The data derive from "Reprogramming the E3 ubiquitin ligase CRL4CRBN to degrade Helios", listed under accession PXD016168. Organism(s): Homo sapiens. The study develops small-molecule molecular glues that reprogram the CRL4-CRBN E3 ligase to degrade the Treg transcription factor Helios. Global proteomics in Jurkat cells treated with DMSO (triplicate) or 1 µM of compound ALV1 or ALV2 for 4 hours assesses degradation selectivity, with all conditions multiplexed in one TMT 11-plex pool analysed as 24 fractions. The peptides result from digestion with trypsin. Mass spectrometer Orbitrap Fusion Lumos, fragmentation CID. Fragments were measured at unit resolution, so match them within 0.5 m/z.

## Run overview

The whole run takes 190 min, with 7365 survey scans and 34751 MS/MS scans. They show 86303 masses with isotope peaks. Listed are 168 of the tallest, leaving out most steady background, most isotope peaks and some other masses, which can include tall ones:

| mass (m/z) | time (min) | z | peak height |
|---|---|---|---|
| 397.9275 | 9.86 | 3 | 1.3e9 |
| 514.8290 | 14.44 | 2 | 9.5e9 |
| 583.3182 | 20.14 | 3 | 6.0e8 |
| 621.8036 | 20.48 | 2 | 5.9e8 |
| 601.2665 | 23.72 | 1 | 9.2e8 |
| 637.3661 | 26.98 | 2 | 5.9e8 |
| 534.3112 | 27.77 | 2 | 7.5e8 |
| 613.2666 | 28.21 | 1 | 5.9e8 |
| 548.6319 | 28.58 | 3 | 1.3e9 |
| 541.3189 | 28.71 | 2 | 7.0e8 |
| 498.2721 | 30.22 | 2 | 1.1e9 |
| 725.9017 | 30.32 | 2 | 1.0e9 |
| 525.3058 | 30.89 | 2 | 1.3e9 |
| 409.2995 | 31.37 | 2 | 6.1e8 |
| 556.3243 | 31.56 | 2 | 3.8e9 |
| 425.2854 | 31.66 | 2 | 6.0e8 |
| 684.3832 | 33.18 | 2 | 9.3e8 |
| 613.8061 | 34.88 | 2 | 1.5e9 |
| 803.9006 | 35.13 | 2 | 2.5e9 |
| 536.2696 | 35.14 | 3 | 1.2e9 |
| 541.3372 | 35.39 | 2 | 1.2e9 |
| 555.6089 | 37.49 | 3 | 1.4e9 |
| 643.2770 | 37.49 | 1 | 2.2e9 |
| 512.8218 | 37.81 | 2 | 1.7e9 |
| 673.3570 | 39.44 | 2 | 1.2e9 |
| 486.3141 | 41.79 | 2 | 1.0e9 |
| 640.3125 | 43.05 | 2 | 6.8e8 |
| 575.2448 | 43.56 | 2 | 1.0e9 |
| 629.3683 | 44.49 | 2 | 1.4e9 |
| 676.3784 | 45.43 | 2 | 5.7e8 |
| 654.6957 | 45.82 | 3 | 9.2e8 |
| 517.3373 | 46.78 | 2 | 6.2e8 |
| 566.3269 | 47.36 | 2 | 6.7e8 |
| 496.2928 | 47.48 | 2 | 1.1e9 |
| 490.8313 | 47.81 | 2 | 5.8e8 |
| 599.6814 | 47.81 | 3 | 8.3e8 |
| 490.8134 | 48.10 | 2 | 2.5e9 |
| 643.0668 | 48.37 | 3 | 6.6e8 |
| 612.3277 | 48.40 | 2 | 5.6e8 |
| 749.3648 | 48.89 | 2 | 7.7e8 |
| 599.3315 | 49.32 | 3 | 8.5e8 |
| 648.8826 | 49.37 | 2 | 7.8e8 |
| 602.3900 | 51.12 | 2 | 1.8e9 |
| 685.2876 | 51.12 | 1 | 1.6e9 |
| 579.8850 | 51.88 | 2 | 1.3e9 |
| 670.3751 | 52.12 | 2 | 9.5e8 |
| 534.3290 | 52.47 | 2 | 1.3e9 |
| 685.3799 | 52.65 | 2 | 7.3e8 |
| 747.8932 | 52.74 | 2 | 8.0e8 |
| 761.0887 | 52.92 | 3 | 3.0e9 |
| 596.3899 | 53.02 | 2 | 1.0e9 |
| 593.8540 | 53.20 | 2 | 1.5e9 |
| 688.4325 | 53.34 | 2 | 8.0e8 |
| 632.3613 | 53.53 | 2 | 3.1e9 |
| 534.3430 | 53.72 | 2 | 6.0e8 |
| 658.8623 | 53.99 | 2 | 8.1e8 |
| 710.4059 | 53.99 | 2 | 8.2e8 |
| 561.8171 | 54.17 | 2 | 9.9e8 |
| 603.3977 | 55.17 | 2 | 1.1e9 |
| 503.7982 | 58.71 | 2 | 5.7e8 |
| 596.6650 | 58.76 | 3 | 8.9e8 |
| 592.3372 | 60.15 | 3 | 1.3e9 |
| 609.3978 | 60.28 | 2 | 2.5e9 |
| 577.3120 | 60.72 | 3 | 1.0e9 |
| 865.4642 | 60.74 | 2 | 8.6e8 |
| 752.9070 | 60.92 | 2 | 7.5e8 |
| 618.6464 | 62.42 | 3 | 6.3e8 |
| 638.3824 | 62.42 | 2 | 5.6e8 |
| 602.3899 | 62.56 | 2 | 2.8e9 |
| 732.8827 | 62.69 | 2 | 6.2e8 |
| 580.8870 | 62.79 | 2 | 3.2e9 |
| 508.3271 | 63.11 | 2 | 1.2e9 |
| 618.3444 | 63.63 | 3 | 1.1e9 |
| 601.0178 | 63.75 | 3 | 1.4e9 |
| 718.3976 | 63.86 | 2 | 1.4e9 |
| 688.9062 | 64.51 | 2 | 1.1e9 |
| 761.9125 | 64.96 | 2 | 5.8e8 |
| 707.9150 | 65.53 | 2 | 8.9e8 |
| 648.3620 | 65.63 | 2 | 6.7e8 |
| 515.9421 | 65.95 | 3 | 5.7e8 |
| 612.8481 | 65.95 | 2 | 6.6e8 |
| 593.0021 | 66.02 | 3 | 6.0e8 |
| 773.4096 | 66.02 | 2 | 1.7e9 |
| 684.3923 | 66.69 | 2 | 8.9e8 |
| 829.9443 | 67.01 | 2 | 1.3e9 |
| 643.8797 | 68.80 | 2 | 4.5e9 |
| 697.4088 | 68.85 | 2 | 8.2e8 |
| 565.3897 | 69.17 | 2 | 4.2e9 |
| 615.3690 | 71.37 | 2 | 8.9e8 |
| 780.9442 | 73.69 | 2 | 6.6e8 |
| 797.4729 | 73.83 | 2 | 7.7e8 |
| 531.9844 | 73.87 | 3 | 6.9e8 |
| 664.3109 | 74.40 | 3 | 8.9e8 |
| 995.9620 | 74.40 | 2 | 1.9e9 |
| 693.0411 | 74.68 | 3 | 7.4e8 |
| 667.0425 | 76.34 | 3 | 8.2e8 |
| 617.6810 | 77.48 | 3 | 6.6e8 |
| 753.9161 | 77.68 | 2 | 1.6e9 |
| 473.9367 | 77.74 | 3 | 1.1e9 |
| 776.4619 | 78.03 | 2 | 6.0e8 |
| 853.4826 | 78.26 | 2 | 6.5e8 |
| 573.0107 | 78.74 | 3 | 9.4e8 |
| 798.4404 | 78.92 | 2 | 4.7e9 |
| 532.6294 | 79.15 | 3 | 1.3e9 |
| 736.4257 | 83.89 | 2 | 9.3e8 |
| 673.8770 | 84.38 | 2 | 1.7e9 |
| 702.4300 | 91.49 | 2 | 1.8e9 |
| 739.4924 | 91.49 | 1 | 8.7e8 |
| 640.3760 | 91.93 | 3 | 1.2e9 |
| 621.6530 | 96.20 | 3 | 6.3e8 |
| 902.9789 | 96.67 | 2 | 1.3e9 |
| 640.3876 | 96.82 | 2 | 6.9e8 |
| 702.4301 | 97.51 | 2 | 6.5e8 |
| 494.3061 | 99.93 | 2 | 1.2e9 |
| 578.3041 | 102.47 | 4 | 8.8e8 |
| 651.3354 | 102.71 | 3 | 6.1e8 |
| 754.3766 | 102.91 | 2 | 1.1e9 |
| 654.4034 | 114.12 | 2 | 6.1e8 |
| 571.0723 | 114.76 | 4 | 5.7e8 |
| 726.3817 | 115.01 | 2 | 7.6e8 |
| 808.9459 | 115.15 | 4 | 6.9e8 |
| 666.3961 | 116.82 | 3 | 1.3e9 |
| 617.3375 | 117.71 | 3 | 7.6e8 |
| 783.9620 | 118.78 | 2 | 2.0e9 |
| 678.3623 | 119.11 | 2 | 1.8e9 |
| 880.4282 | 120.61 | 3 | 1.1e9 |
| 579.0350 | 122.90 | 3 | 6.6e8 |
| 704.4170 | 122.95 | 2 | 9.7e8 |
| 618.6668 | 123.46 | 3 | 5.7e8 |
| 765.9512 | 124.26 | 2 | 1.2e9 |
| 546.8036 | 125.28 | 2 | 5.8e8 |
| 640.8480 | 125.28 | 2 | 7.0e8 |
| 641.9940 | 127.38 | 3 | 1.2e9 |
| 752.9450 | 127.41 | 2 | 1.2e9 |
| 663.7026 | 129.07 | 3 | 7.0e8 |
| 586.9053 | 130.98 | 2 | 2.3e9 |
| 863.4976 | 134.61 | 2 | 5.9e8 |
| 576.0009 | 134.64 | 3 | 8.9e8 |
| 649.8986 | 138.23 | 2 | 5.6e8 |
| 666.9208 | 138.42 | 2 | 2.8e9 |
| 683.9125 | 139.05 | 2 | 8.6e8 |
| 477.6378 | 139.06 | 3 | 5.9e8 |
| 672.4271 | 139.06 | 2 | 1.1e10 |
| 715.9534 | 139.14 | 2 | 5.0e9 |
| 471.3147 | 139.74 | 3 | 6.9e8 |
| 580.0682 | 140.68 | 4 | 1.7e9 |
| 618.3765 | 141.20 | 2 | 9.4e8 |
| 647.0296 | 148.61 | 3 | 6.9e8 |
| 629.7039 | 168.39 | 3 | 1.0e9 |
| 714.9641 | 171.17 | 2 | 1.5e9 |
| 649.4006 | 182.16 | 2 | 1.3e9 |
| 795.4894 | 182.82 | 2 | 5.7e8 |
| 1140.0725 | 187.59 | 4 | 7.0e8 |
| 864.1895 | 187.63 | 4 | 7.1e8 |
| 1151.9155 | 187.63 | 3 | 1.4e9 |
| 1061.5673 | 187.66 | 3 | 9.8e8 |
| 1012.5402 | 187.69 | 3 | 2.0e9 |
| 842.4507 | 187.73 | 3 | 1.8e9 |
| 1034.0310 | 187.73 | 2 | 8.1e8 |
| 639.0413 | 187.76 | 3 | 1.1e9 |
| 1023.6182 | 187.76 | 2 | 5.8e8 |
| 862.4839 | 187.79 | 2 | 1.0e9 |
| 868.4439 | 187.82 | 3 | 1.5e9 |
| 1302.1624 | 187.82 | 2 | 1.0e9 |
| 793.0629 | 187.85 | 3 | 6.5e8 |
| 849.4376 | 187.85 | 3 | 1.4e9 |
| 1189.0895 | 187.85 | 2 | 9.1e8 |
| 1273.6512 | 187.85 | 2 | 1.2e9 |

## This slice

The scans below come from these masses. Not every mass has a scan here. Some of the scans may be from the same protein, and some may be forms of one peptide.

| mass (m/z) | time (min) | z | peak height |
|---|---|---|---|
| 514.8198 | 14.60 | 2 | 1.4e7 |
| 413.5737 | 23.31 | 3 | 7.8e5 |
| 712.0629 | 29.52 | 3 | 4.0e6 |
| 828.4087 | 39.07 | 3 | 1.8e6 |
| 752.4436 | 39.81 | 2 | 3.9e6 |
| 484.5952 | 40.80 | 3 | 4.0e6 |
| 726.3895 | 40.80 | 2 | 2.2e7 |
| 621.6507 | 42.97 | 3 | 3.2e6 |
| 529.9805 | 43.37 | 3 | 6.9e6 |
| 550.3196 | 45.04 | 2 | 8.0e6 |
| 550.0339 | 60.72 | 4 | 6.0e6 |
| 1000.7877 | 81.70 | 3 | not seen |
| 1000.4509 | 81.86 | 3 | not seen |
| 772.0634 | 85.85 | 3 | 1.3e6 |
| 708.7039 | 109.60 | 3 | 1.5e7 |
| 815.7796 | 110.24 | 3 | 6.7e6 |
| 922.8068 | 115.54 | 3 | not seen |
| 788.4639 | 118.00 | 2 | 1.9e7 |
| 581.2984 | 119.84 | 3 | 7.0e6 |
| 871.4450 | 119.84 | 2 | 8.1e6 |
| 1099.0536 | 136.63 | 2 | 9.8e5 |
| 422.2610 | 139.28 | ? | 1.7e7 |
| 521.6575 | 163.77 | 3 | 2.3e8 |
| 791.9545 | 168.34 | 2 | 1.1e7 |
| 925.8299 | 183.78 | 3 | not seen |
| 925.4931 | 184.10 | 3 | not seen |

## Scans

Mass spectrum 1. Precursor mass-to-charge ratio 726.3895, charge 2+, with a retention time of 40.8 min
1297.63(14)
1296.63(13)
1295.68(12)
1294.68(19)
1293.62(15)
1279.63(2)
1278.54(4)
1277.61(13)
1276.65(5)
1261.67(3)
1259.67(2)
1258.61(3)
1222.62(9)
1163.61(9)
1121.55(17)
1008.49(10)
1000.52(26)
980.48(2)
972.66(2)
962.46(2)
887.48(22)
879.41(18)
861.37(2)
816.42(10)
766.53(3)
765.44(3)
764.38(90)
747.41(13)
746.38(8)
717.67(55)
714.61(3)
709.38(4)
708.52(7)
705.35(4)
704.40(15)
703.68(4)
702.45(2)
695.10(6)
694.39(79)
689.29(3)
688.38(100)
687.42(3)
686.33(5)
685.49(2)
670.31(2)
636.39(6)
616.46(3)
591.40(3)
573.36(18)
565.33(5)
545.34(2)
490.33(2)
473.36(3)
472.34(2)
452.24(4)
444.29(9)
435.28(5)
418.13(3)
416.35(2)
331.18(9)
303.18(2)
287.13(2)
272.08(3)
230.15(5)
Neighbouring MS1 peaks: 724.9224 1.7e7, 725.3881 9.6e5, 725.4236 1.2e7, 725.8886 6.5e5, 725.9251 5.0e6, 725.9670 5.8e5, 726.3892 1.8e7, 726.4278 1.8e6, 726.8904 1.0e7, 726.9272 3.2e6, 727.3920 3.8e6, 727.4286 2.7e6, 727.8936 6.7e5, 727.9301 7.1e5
Peak assignments:
| m/z | ion |
|---|---|
| 272.08 | y2-NH3 |
| 303.18 | a1 |
| 331.18 | b1 |
| 416.35 | a2 |
| 435.28 | y3-NH3 |
| 444.29 | b2 |
| 452.24 | y3 |
| 545.34 | a3 |
| 565.33 | y4 |
| 573.36 | b3 |
| 636.39 | y5 |
| 670.31 | b4-H2O |
| 688.38 | b4 |
| 689.29 | b4+i |
| 717.67 | p-H2O^2 |
| 746.38 | y6-H2O |
| 747.41 | y6-NH3 |
| 764.38 | y6 |
| 765.44 | y6+i |
| 816.42 | b5 |
| 861.37 | y7-H2O |
| 879.41 | y7 |
| 887.48 | b6 |
| 1000.52 | b7 |
| 1008.49 | y8 |
| 1121.55 | y9 |
| 1163.61 | b8 |
| 1259.67 | b9-H2O |
| 1277.61 | b9 |
| 1278.54 | b9+i |
Match: [TMT6plex]-TLEDQALYNR
How sure: confident
From: Adenosine deaminase (ADA, P00813)

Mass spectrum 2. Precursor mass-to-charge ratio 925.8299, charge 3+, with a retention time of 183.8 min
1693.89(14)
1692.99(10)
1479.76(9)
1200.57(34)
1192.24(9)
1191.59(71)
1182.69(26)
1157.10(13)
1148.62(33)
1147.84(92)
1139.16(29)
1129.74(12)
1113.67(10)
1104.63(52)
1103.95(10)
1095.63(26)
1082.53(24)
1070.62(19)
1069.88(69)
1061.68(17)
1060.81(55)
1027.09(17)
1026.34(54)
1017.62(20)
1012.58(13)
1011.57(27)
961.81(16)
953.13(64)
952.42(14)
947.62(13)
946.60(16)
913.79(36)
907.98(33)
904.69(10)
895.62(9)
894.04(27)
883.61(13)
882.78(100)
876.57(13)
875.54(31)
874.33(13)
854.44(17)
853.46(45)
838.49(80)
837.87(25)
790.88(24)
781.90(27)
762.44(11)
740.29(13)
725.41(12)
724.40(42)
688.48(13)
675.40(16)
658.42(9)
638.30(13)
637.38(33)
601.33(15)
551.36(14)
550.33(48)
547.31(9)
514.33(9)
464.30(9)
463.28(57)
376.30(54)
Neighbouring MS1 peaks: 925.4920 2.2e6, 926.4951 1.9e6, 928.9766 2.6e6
Peak assignments:
| m/z | ion |
|---|---|
| 376.30 | y1 |
| 463.28 | y2 |
| 464.30 | y2+i |
| 547.31 | b3 |
| 550.33 | y3 |
| 551.36 | y3+i |
| 637.38 | y4 |
| 638.30 | y4+i |
| 675.40 | b5 |
| 724.40 | y5 |
| 725.41 | y5+i |
| 740.29 | b13^2 |
| 762.44 | b6 |
| 781.90 | b14-H2O^2 |
| 790.88 | b14^2 |
| 838.49 | b15-H2O^2 |
| 853.46 | y6 |
| 854.44 | y6+i |
| 875.54 | b7 |
| 876.57 | b7+i |
| 882.78 | b16^2 |
| 946.60 | b8 |
| 953.13 | b18-H2O^2 |
| 1011.57 | y8 |
| 1012.58 | y8+i |
| 1017.62 | b19-H2O^2 |
| 1026.34 | b19^2 |
| 1069.88 | b20^2 |
| 1082.53 | y9 |
| 1104.63 | b21-H2O^2 |
| 1113.67 | b21^2 |
| 1157.10 | b22^2 |
| 1191.59 | b23-H2O^2 |
| 1200.57 | b23^2 |
| 1479.76 | b13 |
| 1693.89 | b15 |
Match: [TMT6plex]-GFLGASLAN[Deamidated]SPYATLASAESSSSK[TMT6plex]
How sure: fairly confident
From: Zinc finger BED domain-containing protein 4 (ZBED4, O75132)

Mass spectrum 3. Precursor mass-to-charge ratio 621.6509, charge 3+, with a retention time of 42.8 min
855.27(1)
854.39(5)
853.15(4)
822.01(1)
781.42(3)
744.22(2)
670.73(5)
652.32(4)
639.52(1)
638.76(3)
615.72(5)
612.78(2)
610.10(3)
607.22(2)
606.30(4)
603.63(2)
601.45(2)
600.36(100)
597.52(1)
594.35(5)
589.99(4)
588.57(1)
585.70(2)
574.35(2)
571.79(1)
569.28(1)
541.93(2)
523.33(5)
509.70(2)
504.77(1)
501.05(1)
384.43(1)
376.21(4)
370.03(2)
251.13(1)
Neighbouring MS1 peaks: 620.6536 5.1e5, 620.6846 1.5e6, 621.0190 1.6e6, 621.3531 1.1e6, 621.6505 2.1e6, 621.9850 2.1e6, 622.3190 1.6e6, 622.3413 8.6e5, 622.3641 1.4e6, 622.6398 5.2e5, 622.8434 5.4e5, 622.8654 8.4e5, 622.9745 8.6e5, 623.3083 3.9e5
Peak assignments:
| m/z | ion |
|---|---|
| 376.21 | y1 |
| 523.33 | y2 |
| 541.93 | b7^2 |
| 606.30 | b8^2 |
| 615.72 | p-H2O^3 |
| 652.32 | y3 |
| 670.73 | b9^2 |
| 781.42 | y4 |
Match: [TMT6plex]-RDM[Oxidation]GFTEEEFK[TMT6plex]
How sure: confident
From: Adenosine deaminase (ADA, P00813)

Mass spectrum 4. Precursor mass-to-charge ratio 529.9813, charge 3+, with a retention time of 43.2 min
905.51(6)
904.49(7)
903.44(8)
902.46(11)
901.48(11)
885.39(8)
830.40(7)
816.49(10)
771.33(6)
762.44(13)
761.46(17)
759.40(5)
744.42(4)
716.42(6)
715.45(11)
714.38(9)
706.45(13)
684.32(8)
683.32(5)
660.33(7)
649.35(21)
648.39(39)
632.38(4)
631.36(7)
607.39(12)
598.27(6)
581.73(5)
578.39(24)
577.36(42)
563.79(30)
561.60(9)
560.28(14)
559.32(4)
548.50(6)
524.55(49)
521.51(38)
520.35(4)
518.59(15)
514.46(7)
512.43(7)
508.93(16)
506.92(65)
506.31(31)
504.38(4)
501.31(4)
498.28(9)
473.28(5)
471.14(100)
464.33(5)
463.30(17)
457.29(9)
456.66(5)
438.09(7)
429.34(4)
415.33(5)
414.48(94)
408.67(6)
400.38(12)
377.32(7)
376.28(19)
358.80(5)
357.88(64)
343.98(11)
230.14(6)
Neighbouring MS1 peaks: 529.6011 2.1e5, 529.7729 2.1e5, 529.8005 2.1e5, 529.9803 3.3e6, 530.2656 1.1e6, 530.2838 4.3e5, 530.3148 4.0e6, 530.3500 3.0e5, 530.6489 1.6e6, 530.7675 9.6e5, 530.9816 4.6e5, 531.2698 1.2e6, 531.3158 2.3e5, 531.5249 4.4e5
Peak assignments:
| m/z | ion |
|---|---|
| 357.88 | b4^2 |
| 376.28 | y1 |
| 414.48 | b5^2 |
| 463.30 | y2 |
| 464.33 | y2+i |
| 471.14 | b6^2 |
| 506.31 | y7^2 or b7^2 |
| 560.28 | y3-NH3 or b3-NH3 |
| 563.79 | b8^2 |
| 577.36 | y3 or b3 |
| 631.36 | y4-NH3 |
| 648.39 | y4 |
| 649.35 | y4+i |
| 714.38 | b4 |
| 744.42 | y5-NH3 |
| 761.46 | y5 |
Match: [TMT6plex]-YSPHLLANSK[TMT6plex]
How sure: confident
From: Adenosine deaminase (ADA, P00813)

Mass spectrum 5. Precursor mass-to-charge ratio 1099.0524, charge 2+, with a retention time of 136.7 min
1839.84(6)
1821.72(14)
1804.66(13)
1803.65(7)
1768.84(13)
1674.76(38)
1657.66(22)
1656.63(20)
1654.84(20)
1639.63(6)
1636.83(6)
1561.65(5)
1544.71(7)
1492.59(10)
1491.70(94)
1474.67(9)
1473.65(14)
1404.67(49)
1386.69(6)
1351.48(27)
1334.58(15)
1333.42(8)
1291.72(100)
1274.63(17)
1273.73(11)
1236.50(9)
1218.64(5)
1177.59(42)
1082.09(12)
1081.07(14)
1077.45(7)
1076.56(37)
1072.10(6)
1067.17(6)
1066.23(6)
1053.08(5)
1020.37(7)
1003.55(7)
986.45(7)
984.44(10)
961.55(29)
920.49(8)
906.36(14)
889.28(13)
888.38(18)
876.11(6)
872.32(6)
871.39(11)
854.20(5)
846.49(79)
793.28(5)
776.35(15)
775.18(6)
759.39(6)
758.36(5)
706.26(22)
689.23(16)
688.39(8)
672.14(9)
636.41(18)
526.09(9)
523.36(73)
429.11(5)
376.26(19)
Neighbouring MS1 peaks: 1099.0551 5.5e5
Peak assignments:
| m/z | ion |
|---|---|
| 376.26 | y1 |
| 429.11 | b4 |
| 523.36 | y2 |
| 526.09 | b5-NH3 |
| 636.41 | y3 |
| 688.39 | b6-H2O |
| 689.23 | b6-NH3 |
| 706.26 | b6 |
| 775.18 | b7-H2O |
| 776.35 | b7-NH3 |
| 793.28 | b7 |
| 846.49 | y5 |
| 876.11 | y13-H2O^2 |
| 888.38 | b8-H2O |
| 906.36 | b8 |
| 920.49 | y14^2 |
| 961.55 | y6 |
| 984.44 | y15^2 |
| 1020.37 | b9 |
| 1076.56 | y7 |
| 1077.45 | y7+i |
| 1177.59 | y8 |
| 1236.50 | b11 |
| 1273.73 | y9-H2O |
| 1274.63 | y9-NH3 |
| 1291.72 | y9 |
| 1333.42 | b12-H2O |
| 1351.48 | b12 |
| 1386.69 | y10-H2O |
| 1404.67 | y10 |
| 1491.70 | y11 |
| 1492.59 | y11+i |
| 1544.71 | b14-NH3 |
| 1561.65 | b14 |
| 1636.83 | y12-H2O |
| 1654.84 | y12 |
| 1656.63 | b15-H2O |
| 1674.76 | b15 |
| 1768.84 | y13 |
| 1803.65 | b16-H2O |
| 1804.66 | b16-NH3 |
| 1821.72 | b16 |
| 1839.84 | y14 |
Match: NDQANYSLNTDDPLIFK[TMT6plex]
How sure: confident
From: Adenosine deaminase (ADA, P00813)

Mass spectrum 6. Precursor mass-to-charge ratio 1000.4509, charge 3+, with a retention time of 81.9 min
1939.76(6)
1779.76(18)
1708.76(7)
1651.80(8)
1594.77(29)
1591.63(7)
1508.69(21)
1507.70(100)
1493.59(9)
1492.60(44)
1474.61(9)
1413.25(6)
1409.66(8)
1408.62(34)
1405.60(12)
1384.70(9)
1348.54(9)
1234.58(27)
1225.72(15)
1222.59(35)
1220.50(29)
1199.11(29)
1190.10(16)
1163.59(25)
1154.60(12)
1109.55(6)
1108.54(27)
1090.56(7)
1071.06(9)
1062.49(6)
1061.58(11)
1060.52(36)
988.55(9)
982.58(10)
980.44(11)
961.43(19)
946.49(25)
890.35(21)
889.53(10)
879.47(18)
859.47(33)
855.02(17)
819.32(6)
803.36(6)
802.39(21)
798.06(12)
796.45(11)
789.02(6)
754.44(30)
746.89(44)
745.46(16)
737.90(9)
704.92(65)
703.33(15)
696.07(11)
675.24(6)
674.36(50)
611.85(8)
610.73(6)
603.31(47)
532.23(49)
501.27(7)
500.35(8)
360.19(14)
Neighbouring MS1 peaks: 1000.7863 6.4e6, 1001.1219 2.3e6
Peak assignments:
| m/z | ion |
|---|---|
| 360.19 | y3 |
| 532.23 | y5 |
| 603.31 | y6 |
| 610.73 | y14^2 |
| 611.85 | b8^2 |
| 674.36 | y7 |
| 675.24 | y7+i |
| 703.33 | y17^2 |
| 704.92 | b9^2 |
| 737.90 | y18-H2O^2 |
| 745.46 | y8 |
| 746.89 | y18^2 |
| 754.44 | b10^2 |
| 796.45 | y19^2 |
| 798.06 | b11^2 |
| 802.39 | y9 |
| 803.36 | y9+i |
| 855.02 | b13^2 |
| 859.47 | y10 |
| 879.47 | b5 |
| 889.53 | y20^2 |
| 890.35 | b14^2 |
| 946.49 | y11 or y21^2 |
| 961.43 | b15-H2O^2 |
| 980.44 | b6 |
| 1060.52 | y13 |
| 1061.58 | y13+i |
| 1071.06 | b18^2 |
| 1108.54 | b7 |
| 1109.55 | b7+i |
| 1154.60 | b21-H2O^2 |
| 1163.59 | b21^2 |
| 1190.10 | y25^2 or b22-H2O^2 |
| 1199.11 | b22^2 |
| 1220.50 | y14 |
| 1222.59 | b8 |
| 1225.72 | b23-H2O^2 |
| 1234.58 | b23^2 |
| 1348.54 | y16 |
| 1384.70 | b26^2 |
| 1405.60 | y17 |
| 1408.62 | b9 |
| 1409.66 | b9+i |
| 1413.25 | b27^2 |
| 1474.61 | y18-H2O |
| 1492.60 | y18 |
| 1493.59 | y18+i |
| 1507.70 | b10 |
| 1508.69 | b10+i |
| 1591.63 | y19 |
| 1594.77 | b11 |
| 1651.80 | b12 |
| 1708.76 | b13 |
| 1779.76 | b14 |
| 1939.76 | b15 |
Match: [TMT6plex]-LYDEETQNWVSGGAC[Carbamidomethyl]GGSGGAAAGDQGR
How sure: confident
From: Probable E3 ubiquitin-protein ligase HECTD4 (HECTD4, Q9Y4D8)

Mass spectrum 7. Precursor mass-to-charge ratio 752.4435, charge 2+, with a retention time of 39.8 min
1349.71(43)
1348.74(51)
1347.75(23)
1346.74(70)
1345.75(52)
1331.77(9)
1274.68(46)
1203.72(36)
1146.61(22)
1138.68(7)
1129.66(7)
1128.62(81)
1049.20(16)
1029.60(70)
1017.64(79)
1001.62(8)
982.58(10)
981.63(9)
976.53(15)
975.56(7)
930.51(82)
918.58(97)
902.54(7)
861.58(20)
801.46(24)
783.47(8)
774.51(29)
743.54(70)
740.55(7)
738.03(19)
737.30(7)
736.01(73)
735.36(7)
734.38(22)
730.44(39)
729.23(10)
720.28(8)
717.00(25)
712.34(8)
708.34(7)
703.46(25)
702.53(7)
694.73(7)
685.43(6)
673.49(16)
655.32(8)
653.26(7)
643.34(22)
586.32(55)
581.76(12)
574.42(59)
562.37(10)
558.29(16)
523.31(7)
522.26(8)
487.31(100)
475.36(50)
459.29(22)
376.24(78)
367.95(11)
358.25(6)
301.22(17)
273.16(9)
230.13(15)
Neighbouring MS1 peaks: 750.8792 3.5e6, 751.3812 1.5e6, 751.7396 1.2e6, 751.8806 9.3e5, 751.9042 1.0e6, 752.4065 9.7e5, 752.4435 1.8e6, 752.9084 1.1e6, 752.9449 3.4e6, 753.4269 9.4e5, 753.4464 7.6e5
Peak assignments:
| m/z | ion |
|---|---|
| 273.16 | a1 |
| 301.22 | b1 |
| 376.24 | y1 |
| 459.29 | a3 |
| 475.36 | y2 |
| 487.31 | b3 |
| 558.29 | a4 |
| 574.42 | y3 |
| 586.32 | b4 |
| 643.34 | b5 |
| 685.43 | y4-H2O |
| 702.53 | a6 |
| 703.46 | y4 |
| 712.34 | b6-H2O |
| 730.44 | b6 |
| 743.54 | p-H2O^2 |
| 774.51 | y5 |
| 783.47 | b7-H2O |
| 801.46 | b7 |
| 861.58 | y6 |
| 902.54 | a8 |
| 918.58 | y7 |
| 930.51 | b8 |
| 1001.62 | a9 |
| 1017.64 | y8 |
| 1029.60 | b9 |
| 1128.62 | b10 |
| 1146.61 | y9 |
| 1203.72 | y10 |
Match: [TMT6plex]-AGEVGSAEVVK[TMT6plex]
How sure: confident
From: Adenosine deaminase (ADA, P00813)

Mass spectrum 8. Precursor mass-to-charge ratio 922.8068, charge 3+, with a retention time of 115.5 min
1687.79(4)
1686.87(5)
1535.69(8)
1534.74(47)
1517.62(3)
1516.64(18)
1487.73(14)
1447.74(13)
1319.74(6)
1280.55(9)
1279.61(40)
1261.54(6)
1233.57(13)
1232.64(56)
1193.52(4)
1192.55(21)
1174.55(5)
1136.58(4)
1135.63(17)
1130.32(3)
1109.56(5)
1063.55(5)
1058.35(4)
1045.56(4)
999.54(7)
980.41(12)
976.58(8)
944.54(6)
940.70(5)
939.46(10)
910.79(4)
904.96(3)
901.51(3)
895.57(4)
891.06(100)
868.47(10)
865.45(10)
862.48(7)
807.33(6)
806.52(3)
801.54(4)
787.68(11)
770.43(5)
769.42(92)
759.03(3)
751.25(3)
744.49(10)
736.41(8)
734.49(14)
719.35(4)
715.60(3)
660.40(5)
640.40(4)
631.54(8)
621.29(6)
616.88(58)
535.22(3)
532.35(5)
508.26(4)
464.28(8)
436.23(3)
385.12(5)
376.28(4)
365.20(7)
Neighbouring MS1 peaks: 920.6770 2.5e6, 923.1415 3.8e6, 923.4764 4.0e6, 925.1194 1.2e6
Peak assignments:
| m/z | ion |
|---|---|
| 365.20 | a1 |
| 385.12 | y6^2 |
| 464.28 | y13^3 |
| 508.26 | b2 |
| 535.22 | y4 |
| 616.88 | y11^2 |
| 621.29 | b3 |
| 660.40 | y12^2 |
| 734.49 | b4 |
| 744.49 | y14^2 |
| 759.03 | b12-H2O^2 |
| 769.42 | y6 |
| 770.43 | y6+i |
| 787.68 | y15^2 |
| 862.48 | b5 |
| 868.47 | y7 |
| 939.46 | y8 |
| 976.58 | b6 |
| 999.54 | b17^2 |
| 1045.56 | b7-H2O |
| 1063.55 | b7 |
| 1130.32 | y21^2 |
| 1135.63 | y10 |
| 1136.58 | y10+i |
| 1174.55 | b8-H2O |
| 1192.55 | b8 |
| 1193.52 | b8+i |
| 1232.64 | y11 |
| 1233.57 | y11+i |
| 1261.54 | b9-H2O |
| 1279.61 | b9 |
| 1280.55 | b9+i |
| 1319.74 | y12 |
| 1447.74 | b11 |
| 1487.73 | y14 |
| 1534.74 | b12 |
| 1535.69 | b12+i |
| 1686.87 | y16-NH3 |
| 1687.79 | y16-NH3+i |
Match: [TMT6plex]-YDLIQNSESPASPPVAVPHSWSR
How sure: confident
From: Trinucleotide repeat-containing gene 6C protein (TNRC6C, Q9HCJ0)

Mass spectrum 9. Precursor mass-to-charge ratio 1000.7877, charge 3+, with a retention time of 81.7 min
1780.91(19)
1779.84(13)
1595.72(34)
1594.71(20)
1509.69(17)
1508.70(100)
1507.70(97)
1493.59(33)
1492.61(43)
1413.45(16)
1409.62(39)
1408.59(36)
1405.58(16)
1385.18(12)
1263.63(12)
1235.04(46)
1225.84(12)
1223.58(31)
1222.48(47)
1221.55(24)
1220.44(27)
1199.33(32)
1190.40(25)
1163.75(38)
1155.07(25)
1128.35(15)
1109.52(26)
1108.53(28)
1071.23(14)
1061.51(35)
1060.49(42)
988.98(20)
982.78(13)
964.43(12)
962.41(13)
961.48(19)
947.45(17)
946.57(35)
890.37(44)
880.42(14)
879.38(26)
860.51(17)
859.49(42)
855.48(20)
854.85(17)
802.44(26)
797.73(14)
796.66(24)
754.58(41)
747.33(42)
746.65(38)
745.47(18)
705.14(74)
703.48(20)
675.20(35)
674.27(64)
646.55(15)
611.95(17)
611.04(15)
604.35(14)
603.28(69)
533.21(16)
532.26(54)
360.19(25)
Peak assignments:
| m/z | ion |
|---|---|
| 360.19 | y3 |
| 532.26 | y5 |
| 533.21 | y5+i |
| 603.28 | y6 |
| 604.35 | y6+i |
| 611.04 | y14^2 |
| 611.95 | b8^2 |
| 646.55 | y15^2 |
| 674.27 | y7 |
| 675.20 | y7+i |
| 703.48 | y17^2 |
| 745.47 | y8 |
| 746.65 | y18^2 |
| 796.66 | y19^2 |
| 802.44 | y9 |
| 859.49 | y10 |
| 860.51 | y10+i |
| 879.38 | b5 |
| 880.42 | b5+i |
| 890.37 | b14^2 |
| 946.57 | y21^2 or y11 |
| 961.48 | b15-H2O^2 |
| 1060.49 | y13 |
| 1061.51 | y13+i |
| 1071.23 | b18^2 |
| 1108.53 | b7 |
| 1128.35 | b20^2 |
| 1163.75 | b21^2 |
| 1199.33 | b22^2 |
| 1220.44 | y14 |
| 1221.55 | y14+i |
| 1222.48 | b8 |
| 1223.58 | b8+i |
| 1225.84 | b23-H2O^2 |
| 1235.04 | b23^2 |
| 1405.58 | y17 |
| 1408.59 | b9 |
| 1409.62 | b9+i |
| 1413.45 | b27^2 |
| 1492.61 | y18 |
| 1493.59 | y18+i |
| 1507.70 | b10 |
| 1508.70 | b10+i |
| 1594.71 | b11 |
| 1779.84 | b14 |
Match: [TMT6plex]-LYDEETQNWVSGGAC[Carbamidomethyl]GGSGGAAAGDQGR selected as M+1
How sure: confident
From: Probable E3 ubiquitin-protein ligase HECTD4 (HECTD4, Q9Y4D8)

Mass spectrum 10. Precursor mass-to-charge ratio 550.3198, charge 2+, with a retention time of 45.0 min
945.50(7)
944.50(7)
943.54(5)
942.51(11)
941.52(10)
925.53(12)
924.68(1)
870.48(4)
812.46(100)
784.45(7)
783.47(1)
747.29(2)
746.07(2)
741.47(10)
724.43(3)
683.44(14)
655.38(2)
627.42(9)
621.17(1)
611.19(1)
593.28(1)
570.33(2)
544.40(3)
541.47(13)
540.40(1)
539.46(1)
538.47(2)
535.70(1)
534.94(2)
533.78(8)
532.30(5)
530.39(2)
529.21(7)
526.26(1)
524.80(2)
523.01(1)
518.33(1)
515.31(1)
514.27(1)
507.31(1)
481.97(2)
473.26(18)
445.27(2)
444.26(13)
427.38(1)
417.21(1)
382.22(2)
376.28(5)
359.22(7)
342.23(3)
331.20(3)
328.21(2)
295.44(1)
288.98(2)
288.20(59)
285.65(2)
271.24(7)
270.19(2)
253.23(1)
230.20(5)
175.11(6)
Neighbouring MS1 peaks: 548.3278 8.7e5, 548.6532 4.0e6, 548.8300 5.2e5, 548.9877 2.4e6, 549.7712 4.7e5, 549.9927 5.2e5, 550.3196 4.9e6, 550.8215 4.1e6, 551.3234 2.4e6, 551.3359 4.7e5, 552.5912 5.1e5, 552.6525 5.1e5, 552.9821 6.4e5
Peak assignments:
| m/z | ion |
|---|---|
| 175.11 | y1 |
| 271.24 | y2-NH3 |
| 288.20 | y2 |
| 331.20 | a1 |
| 359.22 | b1 |
| 473.26 | b2 |
| 541.47 | p-H2O^2 |
| 570.33 | b3 |
| 627.42 | y5 |
| 655.38 | a4 |
| 683.44 | b4 |
| 724.43 | y6-NH3 |
| 741.47 | y6 |
| 784.45 | a5 |
| 812.46 | b5 |
| 925.53 | b6 |
Match: [TMT6plex]-ENPLELR
How sure: confident
From: Rho GTPase-activating protein 9 (ARHGAP9, Q9BRR9)

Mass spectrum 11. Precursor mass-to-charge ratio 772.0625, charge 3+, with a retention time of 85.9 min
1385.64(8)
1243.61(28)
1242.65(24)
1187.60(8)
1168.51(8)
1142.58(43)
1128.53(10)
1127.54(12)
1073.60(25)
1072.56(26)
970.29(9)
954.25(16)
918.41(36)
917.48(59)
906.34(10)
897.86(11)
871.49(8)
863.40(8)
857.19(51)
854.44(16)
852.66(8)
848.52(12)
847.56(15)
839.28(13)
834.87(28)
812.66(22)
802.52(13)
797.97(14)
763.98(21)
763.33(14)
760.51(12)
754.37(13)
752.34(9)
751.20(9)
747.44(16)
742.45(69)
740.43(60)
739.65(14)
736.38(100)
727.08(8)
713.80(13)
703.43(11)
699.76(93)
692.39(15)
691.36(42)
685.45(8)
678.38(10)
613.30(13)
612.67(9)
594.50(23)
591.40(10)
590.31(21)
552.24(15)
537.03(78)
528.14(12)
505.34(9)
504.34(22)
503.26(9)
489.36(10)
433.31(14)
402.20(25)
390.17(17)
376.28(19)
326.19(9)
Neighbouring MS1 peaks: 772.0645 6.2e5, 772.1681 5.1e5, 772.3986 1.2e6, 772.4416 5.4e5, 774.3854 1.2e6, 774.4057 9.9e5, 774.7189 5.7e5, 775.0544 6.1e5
Peak assignments:
| m/z | ion |
|---|---|
| 390.17 | y3 |
| 503.26 | y4 |
| 537.03 | y10^2 |
| 590.31 | y5 or b4 |
| 594.50 | y11^2 |
| 685.45 | y6-H2O |
| 691.36 | b5 |
| 692.39 | b5+i |
| 699.76 | y13^2 |
| 703.43 | y6 |
| 763.98 | y14^2 |
| 812.66 | y15^2 |
| 847.56 | y8 |
| 917.48 | b7 |
| 918.41 | b7+i |
| 1072.56 | y10 |
| 1127.54 | b9 |
| 1128.53 | b9+i |
| 1187.60 | y11 |
| 1242.65 | b10 |
Match: [TMT6plex]-SDTGTPEPLDPQGSLSLSQR
How sure: confident
From: Rho GTPase-activating protein 9 (ARHGAP9, Q9BRR9)

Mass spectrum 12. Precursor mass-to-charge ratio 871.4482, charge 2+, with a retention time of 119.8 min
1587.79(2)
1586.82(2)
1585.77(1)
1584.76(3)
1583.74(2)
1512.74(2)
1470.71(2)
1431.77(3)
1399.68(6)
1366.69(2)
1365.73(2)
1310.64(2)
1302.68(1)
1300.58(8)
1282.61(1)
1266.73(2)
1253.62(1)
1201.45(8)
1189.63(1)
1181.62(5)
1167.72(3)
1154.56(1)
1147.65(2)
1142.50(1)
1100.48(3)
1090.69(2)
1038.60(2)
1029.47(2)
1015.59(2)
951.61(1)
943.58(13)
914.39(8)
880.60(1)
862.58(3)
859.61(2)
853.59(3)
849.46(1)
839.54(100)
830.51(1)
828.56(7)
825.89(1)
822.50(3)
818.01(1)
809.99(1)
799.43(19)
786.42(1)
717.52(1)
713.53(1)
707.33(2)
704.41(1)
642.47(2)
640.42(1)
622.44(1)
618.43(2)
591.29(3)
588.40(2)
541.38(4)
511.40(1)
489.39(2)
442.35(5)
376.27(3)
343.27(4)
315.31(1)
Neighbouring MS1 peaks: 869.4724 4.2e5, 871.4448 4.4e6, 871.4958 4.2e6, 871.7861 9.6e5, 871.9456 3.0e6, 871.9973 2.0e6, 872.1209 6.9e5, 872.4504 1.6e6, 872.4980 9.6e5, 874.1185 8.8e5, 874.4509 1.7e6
Peak assignments:
| m/z | ion |
|---|---|
| 343.27 | b1 |
| 442.35 | b2 |
| 541.38 | b3 |
| 642.47 | b4 |
| 799.43 | y6 |
| 828.56 | b6 |
| 862.58 | p-H2O^2 |
| 914.39 | y7 |
| 943.58 | b7 |
| 1090.69 | b8 |
| 1100.48 | y9 |
| 1147.65 | b9 |
| 1201.45 | y10 |
| 1300.58 | y11 |
| 1399.68 | y12 |
| 1470.71 | b11 |
Match: [TMT6plex]-LVVTADDFGYC[Carbamidomethyl]PR
How sure: fairly confident
From: Carbohydrate deacetylase (YDJC, A8MPS7)

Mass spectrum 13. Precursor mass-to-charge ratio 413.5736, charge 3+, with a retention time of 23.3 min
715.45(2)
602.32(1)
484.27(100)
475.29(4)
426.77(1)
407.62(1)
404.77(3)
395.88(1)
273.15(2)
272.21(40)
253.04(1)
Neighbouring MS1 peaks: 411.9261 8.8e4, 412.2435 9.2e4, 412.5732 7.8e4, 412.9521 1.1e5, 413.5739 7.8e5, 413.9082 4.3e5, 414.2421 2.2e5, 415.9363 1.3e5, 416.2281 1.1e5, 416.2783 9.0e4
Peak assignments:
| m/z | ion |
|---|---|
| 272.21 | y2 |
| 475.29 | b7-H2O^2 |
| 484.27 | b7^2 |
| 602.32 | b4 |
| 715.45 | b5 |
Match: [TMT6plex]-LSATLHDPR
How sure: confident
From: Zinc finger BED domain-containing protein 4 (ZBED4, O75132)

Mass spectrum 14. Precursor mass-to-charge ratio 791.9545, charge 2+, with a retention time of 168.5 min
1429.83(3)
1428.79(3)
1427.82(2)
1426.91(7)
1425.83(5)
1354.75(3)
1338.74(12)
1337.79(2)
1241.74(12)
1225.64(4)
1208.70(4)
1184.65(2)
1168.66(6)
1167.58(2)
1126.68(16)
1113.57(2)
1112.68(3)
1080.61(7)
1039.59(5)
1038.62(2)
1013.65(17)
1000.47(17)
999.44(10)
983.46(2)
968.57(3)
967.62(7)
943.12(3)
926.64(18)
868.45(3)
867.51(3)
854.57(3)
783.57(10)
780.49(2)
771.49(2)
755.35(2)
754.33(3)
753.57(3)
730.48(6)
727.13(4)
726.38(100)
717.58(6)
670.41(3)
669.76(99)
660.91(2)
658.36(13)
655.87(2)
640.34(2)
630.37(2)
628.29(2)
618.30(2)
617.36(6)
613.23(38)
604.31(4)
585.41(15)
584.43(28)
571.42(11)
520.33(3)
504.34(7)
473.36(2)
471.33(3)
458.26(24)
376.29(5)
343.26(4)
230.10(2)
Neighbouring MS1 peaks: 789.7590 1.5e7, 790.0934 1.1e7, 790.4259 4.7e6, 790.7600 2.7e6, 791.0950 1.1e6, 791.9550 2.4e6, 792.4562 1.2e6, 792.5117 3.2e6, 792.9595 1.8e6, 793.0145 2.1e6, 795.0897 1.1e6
Peak assignments:
| m/z | ion |
|---|---|
| 471.33 | b3 |
| 584.43 | b4 |
| 717.58 | y7 |
| 967.62 | b8 |
| 968.57 | b8+i |
| 999.44 | y10 |
| 1038.62 | b9 |
| 1112.68 | y11 |
| 1113.57 | y11+i |
| 1167.58 | b10 |
| 1337.79 | b12 |
Match: [TMT6plex]-GIALPANTAEGLLN
How sure: fairly confident
From: Adenosine deaminase (ADA, P00813)

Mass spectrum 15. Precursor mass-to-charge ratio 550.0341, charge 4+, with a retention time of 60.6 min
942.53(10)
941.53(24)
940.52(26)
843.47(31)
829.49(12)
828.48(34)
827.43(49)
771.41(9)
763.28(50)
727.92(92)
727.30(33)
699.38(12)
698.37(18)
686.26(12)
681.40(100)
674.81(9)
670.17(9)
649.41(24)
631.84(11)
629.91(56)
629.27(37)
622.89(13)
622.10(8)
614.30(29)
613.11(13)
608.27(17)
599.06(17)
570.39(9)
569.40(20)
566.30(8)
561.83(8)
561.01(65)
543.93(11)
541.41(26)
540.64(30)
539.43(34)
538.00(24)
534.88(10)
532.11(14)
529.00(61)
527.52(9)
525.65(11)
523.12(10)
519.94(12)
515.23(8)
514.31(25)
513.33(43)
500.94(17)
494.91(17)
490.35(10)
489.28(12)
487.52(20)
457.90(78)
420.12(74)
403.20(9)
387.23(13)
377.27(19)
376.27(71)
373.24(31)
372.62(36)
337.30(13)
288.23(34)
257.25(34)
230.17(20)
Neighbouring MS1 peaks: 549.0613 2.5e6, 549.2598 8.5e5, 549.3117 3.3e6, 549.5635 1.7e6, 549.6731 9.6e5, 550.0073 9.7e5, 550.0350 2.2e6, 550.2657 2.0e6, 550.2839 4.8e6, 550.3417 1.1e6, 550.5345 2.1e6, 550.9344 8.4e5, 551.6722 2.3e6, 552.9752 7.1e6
Peak assignments:
| m/z | ion |
|---|---|
| 257.25 | y2^2 |
| 337.30 | y3^2 |
| 376.27 | y1 |
| 377.27 | y1+i |
| 420.12 | y8^3 |
| 457.90 | y9^3 |
| 513.33 | y2 |
| 539.43 | b7^2 |
| 543.93 | y11^3 |
| 561.01 | y7^2 |
| 569.40 | b3 |
| 570.39 | b3+i |
| 613.11 | b8^2 |
| 629.27 | y8^2 |
| 670.17 | b9^2 |
| 686.26 | y9^2 |
| 698.37 | b4 |
| 727.30 | b10^2 |
| 763.28 | b11^2 |
| 827.43 | b5 |
| 828.48 | b5+i |
| 940.52 | b6 |
Match: [TMT6plex]-PLEEEIHFNDAC[Carbamidomethyl]HK[TMT6plex]
How sure: confident
From: C-myc promoter-binding protein (DENND4A, Q7Z401)

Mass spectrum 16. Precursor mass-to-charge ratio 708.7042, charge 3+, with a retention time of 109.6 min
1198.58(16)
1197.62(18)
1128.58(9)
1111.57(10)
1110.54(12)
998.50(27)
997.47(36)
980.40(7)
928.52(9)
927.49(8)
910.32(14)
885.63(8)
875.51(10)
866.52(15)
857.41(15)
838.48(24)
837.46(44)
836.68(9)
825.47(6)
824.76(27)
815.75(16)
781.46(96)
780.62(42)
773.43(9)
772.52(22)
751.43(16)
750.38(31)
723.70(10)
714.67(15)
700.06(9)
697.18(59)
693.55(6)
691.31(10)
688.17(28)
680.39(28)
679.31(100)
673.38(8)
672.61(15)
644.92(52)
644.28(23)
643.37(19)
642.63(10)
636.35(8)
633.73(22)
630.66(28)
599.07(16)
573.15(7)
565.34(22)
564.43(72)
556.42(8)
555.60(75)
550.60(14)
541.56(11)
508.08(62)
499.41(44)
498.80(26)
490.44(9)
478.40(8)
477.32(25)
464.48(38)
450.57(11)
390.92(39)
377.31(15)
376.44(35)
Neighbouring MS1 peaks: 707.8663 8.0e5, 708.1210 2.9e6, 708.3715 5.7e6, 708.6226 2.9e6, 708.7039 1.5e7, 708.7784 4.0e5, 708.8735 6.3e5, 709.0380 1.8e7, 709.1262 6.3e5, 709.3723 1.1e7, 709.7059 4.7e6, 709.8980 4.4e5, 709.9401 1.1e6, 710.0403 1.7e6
Peak assignments:
| m/z | ion |
|---|---|
| 376.44 | y1 |
| 390.92 | b4^2 |
| 464.48 | b5^2 |
| 477.32 | y2 |
| 478.40 | y2+i |
| 499.41 | y7^2 |
| 508.08 | b6^2 |
| 555.60 | y8^2 or b7-H2O^2 |
| 564.43 | y3 or b7^2 |
| 643.37 | b3 |
| 644.28 | b8^2 |
| 679.31 | y4 |
| 680.39 | y4+i |
| 688.17 | b9^2 |
| 723.70 | b10^2 |
| 750.38 | y5 |
| 751.43 | y5+i |
| 780.62 | b4 or b11^2 |
| 824.76 | b12^2 |
| 837.46 | y6 |
| 838.48 | y6+i |
| 927.49 | b5 |
| 980.40 | y7-NH3 |
| 997.47 | y7 |
| 998.50 | y7+i |
| 1110.54 | y8 |
| 1111.57 | y8+i |
| 1197.62 | y9 |
| 1198.58 | y9+i |
Match: [TMT6plex]-LWNHFSIC[Carbamidomethyl]SADSTK[TMT6plex]
How sure: confident
From: Zinc finger BED domain-containing protein 4 (ZBED4, O75132)

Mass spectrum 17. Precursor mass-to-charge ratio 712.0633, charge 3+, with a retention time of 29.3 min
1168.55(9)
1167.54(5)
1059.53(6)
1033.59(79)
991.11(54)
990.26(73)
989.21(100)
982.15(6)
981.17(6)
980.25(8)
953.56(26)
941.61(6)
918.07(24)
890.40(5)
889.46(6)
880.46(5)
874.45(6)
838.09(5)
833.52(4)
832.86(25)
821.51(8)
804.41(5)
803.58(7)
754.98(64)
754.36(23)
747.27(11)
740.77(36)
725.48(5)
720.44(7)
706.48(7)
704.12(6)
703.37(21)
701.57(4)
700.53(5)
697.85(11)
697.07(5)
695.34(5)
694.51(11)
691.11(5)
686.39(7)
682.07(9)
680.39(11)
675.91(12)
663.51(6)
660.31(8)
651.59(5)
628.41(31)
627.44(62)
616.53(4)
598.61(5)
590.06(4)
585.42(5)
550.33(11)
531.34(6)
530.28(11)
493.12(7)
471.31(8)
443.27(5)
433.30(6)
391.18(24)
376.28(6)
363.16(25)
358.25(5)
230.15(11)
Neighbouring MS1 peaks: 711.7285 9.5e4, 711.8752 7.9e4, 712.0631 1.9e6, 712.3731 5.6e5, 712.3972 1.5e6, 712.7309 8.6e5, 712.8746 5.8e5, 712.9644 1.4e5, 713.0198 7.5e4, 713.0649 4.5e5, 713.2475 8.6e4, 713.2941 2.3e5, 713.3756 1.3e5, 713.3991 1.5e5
Peak assignments:
| m/z | ion |
|---|---|
| 363.16 | b7-H2O^2 |
| 376.28 | y1 |
| 433.30 | y2 |
| 471.31 | b3 |
| 530.28 | y3 |
| 585.42 | b5 |
| 616.53 | y7^2 |
| 627.44 | y4 |
| 628.41 | y4+i |
| 686.39 | b6 |
| 754.36 | b11^2 |
| 832.86 | y12^2 |
Match: [TMT6plex]-AGLGGTGC[Carbamidomethyl]SC[Carbamidomethyl]K[TMT6plex]PPGK[TMT6plex]
How sure: confident
From: Zinc finger BED domain-containing protein 4 (ZBED4, O75132)

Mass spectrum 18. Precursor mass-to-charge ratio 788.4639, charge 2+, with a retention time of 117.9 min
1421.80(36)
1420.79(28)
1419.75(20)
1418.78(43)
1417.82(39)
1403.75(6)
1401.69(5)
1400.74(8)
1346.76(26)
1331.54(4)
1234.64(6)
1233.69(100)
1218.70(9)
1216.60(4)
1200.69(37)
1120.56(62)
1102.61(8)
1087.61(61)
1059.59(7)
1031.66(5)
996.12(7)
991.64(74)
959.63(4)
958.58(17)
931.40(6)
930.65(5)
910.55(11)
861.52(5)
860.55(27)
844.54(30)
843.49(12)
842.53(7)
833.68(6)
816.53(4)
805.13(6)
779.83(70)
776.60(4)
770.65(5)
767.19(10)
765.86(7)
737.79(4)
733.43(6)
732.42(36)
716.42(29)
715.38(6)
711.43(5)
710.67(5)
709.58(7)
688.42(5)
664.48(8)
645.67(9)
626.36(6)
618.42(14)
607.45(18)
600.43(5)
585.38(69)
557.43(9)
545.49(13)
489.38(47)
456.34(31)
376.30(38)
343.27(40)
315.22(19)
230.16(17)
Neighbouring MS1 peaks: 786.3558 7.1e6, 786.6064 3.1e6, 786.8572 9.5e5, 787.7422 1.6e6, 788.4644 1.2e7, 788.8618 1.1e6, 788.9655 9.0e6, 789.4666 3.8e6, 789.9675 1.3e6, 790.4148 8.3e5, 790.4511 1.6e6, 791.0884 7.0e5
Peak assignments:
| m/z | ion |
|---|---|
| 315.22 | a1 |
| 343.27 | b1 |
| 376.30 | y1 |
| 456.34 | b2 |
| 489.38 | y2 |
| 557.43 | a3 |
| 585.38 | b3 |
| 600.43 | y3-H2O |
| 618.42 | y3 |
| 688.42 | a4 |
| 715.38 | y4-NH3 |
| 716.42 | b4 |
| 732.42 | y4 |
| 733.43 | y4+i |
| 779.83 | p-H2O^2 |
| 816.53 | a5 |
| 842.53 | y5-H2O |
| 843.49 | y5-NH3 |
| 844.54 | b5 |
| 860.55 | y5 |
| 861.52 | y5+i |
| 930.65 | a6 |
| 958.58 | b6 |
| 959.63 | b6+i |
| 991.64 | y6 |
| 1059.59 | a7 |
| 1087.61 | b7 |
| 1102.61 | y7-H2O |
| 1120.56 | y7 |
| 1200.69 | b8 |
| 1216.60 | y8-NH3 |
| 1233.69 | y8 |
| 1234.64 | y8+i |
Match: [TMT6plex]-ILEMQNELK[TMT6plex]
How sure: confident
From: Protein bicaudal D homolog 1 (BICD1, Q96G01)

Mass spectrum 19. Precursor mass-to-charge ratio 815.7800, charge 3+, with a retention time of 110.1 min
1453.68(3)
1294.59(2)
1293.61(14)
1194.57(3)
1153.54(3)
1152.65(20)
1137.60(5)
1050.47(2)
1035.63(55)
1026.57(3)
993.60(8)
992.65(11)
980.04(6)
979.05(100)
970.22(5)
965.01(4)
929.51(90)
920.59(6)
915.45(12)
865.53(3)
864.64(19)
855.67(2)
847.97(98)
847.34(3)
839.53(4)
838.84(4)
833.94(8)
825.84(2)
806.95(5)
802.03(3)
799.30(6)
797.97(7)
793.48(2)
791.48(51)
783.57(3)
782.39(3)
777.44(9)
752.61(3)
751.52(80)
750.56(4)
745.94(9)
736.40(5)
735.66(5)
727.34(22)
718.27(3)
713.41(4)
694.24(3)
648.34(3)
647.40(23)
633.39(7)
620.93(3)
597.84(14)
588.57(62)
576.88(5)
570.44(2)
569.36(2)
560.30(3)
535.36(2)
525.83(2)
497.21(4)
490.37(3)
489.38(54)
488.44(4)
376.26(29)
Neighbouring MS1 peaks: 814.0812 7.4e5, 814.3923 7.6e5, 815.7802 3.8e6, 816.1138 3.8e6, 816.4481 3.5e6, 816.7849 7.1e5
Peak assignments:
| m/z | ion |
|---|---|
| 376.26 | y1 |
| 489.38 | y2 |
| 490.37 | y2+i |
| 525.83 | b8^2 |
| 535.36 | b3 |
| 569.36 | b9^2 |
| 570.44 | y3-H2O |
| 576.88 | y7^2 |
| 588.57 | y3 |
| 597.84 | b10^2 |
| 647.40 | b11^2 |
| 727.34 | b12^2 or y11^2 |
| 751.52 | y4 |
| 752.61 | y4+i |
| 777.44 | b5 |
| 791.48 | y12^2 or b13^2 |
| 847.97 | b14^2 |
| 864.64 | y5 |
| 865.53 | y5+i |
| 929.51 | b15^2 |
| 979.05 | b16^2 |
| 992.65 | y6 |
| 1026.57 | b17-H2O^2 |
| 1035.63 | b17^2 |
| 1050.47 | b8 |
| 1137.60 | b9 |
| 1152.65 | y7 |
| 1153.54 | y7+i |
| 1194.57 | b10 |
| 1293.61 | b11 |
| 1294.59 | b11+i |
| 1453.68 | b12 |
Match: [TMT6plex]-PAHIESEGSGVC[Carbamidomethyl]QLYVLK[TMT6plex]
How sure: confident
From: von Willebrand factor A domain-containing protein 8 (VWA8, A3KMH1)

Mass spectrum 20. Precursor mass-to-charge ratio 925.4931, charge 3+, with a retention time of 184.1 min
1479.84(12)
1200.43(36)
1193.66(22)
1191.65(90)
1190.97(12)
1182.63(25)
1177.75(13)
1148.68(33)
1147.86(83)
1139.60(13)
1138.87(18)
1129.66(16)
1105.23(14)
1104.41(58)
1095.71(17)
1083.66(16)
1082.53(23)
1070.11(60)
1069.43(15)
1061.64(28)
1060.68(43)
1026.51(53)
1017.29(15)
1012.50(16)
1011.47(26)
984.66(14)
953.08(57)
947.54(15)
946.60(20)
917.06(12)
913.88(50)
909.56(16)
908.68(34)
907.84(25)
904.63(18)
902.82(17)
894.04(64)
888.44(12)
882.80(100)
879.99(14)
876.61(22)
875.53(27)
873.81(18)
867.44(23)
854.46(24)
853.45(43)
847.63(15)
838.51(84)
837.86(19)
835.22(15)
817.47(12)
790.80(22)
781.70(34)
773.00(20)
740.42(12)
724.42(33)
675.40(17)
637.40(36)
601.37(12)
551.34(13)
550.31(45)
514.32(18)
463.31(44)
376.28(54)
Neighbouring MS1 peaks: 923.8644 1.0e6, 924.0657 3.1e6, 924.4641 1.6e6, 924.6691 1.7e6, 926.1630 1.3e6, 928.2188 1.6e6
Compared with scan 2, the neutral mass is about 1.01 Da lighter. The peaks in common include that scan's y1, y2, y3, y4, y5, y6, y8 and y9.
Peak assignments:
| m/z | ion |
|---|---|
| 376.28 | y1 |
| 463.31 | y2 |
| 550.31 | y3 |
| 551.34 | y3+i |
| 637.40 | y4 |
| 675.40 | b5 |
| 724.42 | y5 |
| 781.70 | b14-H2O^2 |
| 853.45 | y6 |
| 854.46 | y6+i |
| 875.53 | b7 |
| 882.80 | b16^2 |
| 917.06 | b17-H2O^2 |
| 946.60 | b8 |
| 947.54 | b8+i |
| 1011.47 | y8 |
| 1012.50 | y8+i |
| 1026.51 | b19^2 |
| 1060.68 | b9 or b20-H2O^2 |
| 1069.43 | b20^2 |
| 1082.53 | y9 |
| 1083.66 | y9+i |
| 1129.66 | b10-H2O |
| 1200.43 | b23^2 |
Match: [TMT6plex]-GFLGASLANSPYATLASAESSSSK[TMT6plex]
How sure: confident
From: Zinc finger BED domain-containing protein 4 (ZBED4, O75132)

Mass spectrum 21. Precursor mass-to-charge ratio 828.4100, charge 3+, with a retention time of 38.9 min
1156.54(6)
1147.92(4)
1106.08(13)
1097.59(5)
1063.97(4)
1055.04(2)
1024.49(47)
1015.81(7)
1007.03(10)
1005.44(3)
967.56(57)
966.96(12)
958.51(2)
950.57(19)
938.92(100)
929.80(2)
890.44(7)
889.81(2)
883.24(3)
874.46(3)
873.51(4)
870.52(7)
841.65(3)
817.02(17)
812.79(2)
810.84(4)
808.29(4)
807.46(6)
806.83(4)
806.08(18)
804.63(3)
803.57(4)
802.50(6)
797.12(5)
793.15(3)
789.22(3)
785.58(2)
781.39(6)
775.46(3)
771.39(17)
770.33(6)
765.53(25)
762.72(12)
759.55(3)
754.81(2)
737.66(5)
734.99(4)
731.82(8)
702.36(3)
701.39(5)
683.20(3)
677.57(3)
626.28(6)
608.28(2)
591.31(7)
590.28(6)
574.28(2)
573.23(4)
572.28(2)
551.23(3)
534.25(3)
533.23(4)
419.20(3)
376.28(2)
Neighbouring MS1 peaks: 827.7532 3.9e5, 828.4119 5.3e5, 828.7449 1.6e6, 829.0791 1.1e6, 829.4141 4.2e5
Peak assignments: none made
Match: unidentified

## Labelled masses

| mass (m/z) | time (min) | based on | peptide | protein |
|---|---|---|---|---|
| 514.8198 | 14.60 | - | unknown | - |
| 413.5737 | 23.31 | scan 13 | [TMT6plex]-LSATLHDPR | ZBED4 |
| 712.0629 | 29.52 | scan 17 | [TMT6plex]-AGLGGTGC[Carbamidomethyl]SC[Carbamidomethyl]K[TMT6plex]PPGK[TMT6plex] | ZBED4 |
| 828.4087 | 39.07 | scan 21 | unknown | - |
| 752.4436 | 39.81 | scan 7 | [TMT6plex]-AGEVGSAEVVK[TMT6plex] | ADA |
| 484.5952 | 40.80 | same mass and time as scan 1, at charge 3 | [TMT6plex]-TLEDQALYNR | ADA |
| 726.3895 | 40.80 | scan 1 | [TMT6plex]-TLEDQALYNR | ADA |
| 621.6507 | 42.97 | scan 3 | [TMT6plex]-RDM[Oxidation]GFTEEEFK[TMT6plex] | ADA |
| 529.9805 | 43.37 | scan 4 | [TMT6plex]-YSPHLLANSK[TMT6plex] | ADA |
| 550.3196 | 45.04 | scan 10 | [TMT6plex]-ENPLELR | ARHGAP9 |
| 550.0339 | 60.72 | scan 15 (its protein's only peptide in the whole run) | [TMT6plex]-PLEEEIHFNDAC[Carbamidomethyl]HK[TMT6plex] | DENND4A (rests on one peptide) |
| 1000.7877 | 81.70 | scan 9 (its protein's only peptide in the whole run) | [TMT6plex]-LYDEETQNWVSGGAC[Carbamidomethyl]GGSGGAAAGDQGR selected as M+1 | HECTD4 (rests on one peptide) |
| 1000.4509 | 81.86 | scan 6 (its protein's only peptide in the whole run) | [TMT6plex]-LYDEETQNWVSGGAC[Carbamidomethyl]GGSGGAAAGDQGR | HECTD4 (rests on one peptide) |
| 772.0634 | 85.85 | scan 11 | [TMT6plex]-SDTGTPEPLDPQGSLSLSQR | ARHGAP9 |
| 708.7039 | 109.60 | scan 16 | [TMT6plex]-LWNHFSIC[Carbamidomethyl]SADSTK[TMT6plex] | ZBED4 |
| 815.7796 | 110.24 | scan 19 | [TMT6plex]-PAHIESEGSGVC[Carbamidomethyl]QLYVLK[TMT6plex] | VWA8 |
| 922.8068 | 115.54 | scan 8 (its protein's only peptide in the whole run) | [TMT6plex]-YDLIQNSESPASPPVAVPHSWSR | TNRC6C (rests on one peptide) |
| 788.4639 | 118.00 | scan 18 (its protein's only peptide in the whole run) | [TMT6plex]-ILEMQNELK[TMT6plex] | BICD1 (rests on one peptide) |
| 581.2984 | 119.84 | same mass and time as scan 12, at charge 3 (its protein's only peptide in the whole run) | [TMT6plex]-LVVTADDFGYC[Carbamidomethyl]PR | YDJC (rests on one peptide) |
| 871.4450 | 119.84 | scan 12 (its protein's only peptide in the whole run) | [TMT6plex]-LVVTADDFGYC[Carbamidomethyl]PR | YDJC (rests on one peptide) |
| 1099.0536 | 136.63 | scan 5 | NDQANYSLNTDDPLIFK[TMT6plex] | ADA |
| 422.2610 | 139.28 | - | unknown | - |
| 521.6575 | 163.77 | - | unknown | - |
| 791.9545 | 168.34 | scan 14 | [TMT6plex]-GIALPANTAEGLLN | ADA |
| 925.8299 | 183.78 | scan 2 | [TMT6plex]-GFLGASLAN[Deamidated]SPYATLASAESSSSK[TMT6plex] | ZBED4 |
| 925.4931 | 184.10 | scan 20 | [TMT6plex]-GFLGASLANSPYATLASAESSSSK[TMT6plex] | ZBED4 |

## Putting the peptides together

- Scans 1, 3, 4, 5, 7 and 14: 6 peptides of Adenosine deaminase (ADA, P00813). These scans cover residues 35-48, 102-111, 215-225, 242-251, 285-301 and 313-323 of its 363 residues.
- Scans 2, 13, 16, 17 and 20: 4 peptides of Zinc finger BED domain-containing protein 4 (ZBED4, O75132). These scans cover residues 59-73, 514-537, 563-576 and 993-1001 of its 1171 residues.
- Scans 10 and 11: 2 peptides of Rho GTPase-activating protein 9 (ARHGAP9, Q9BRR9). These scans cover residues 279-298 and 459-465 of its 750 residues.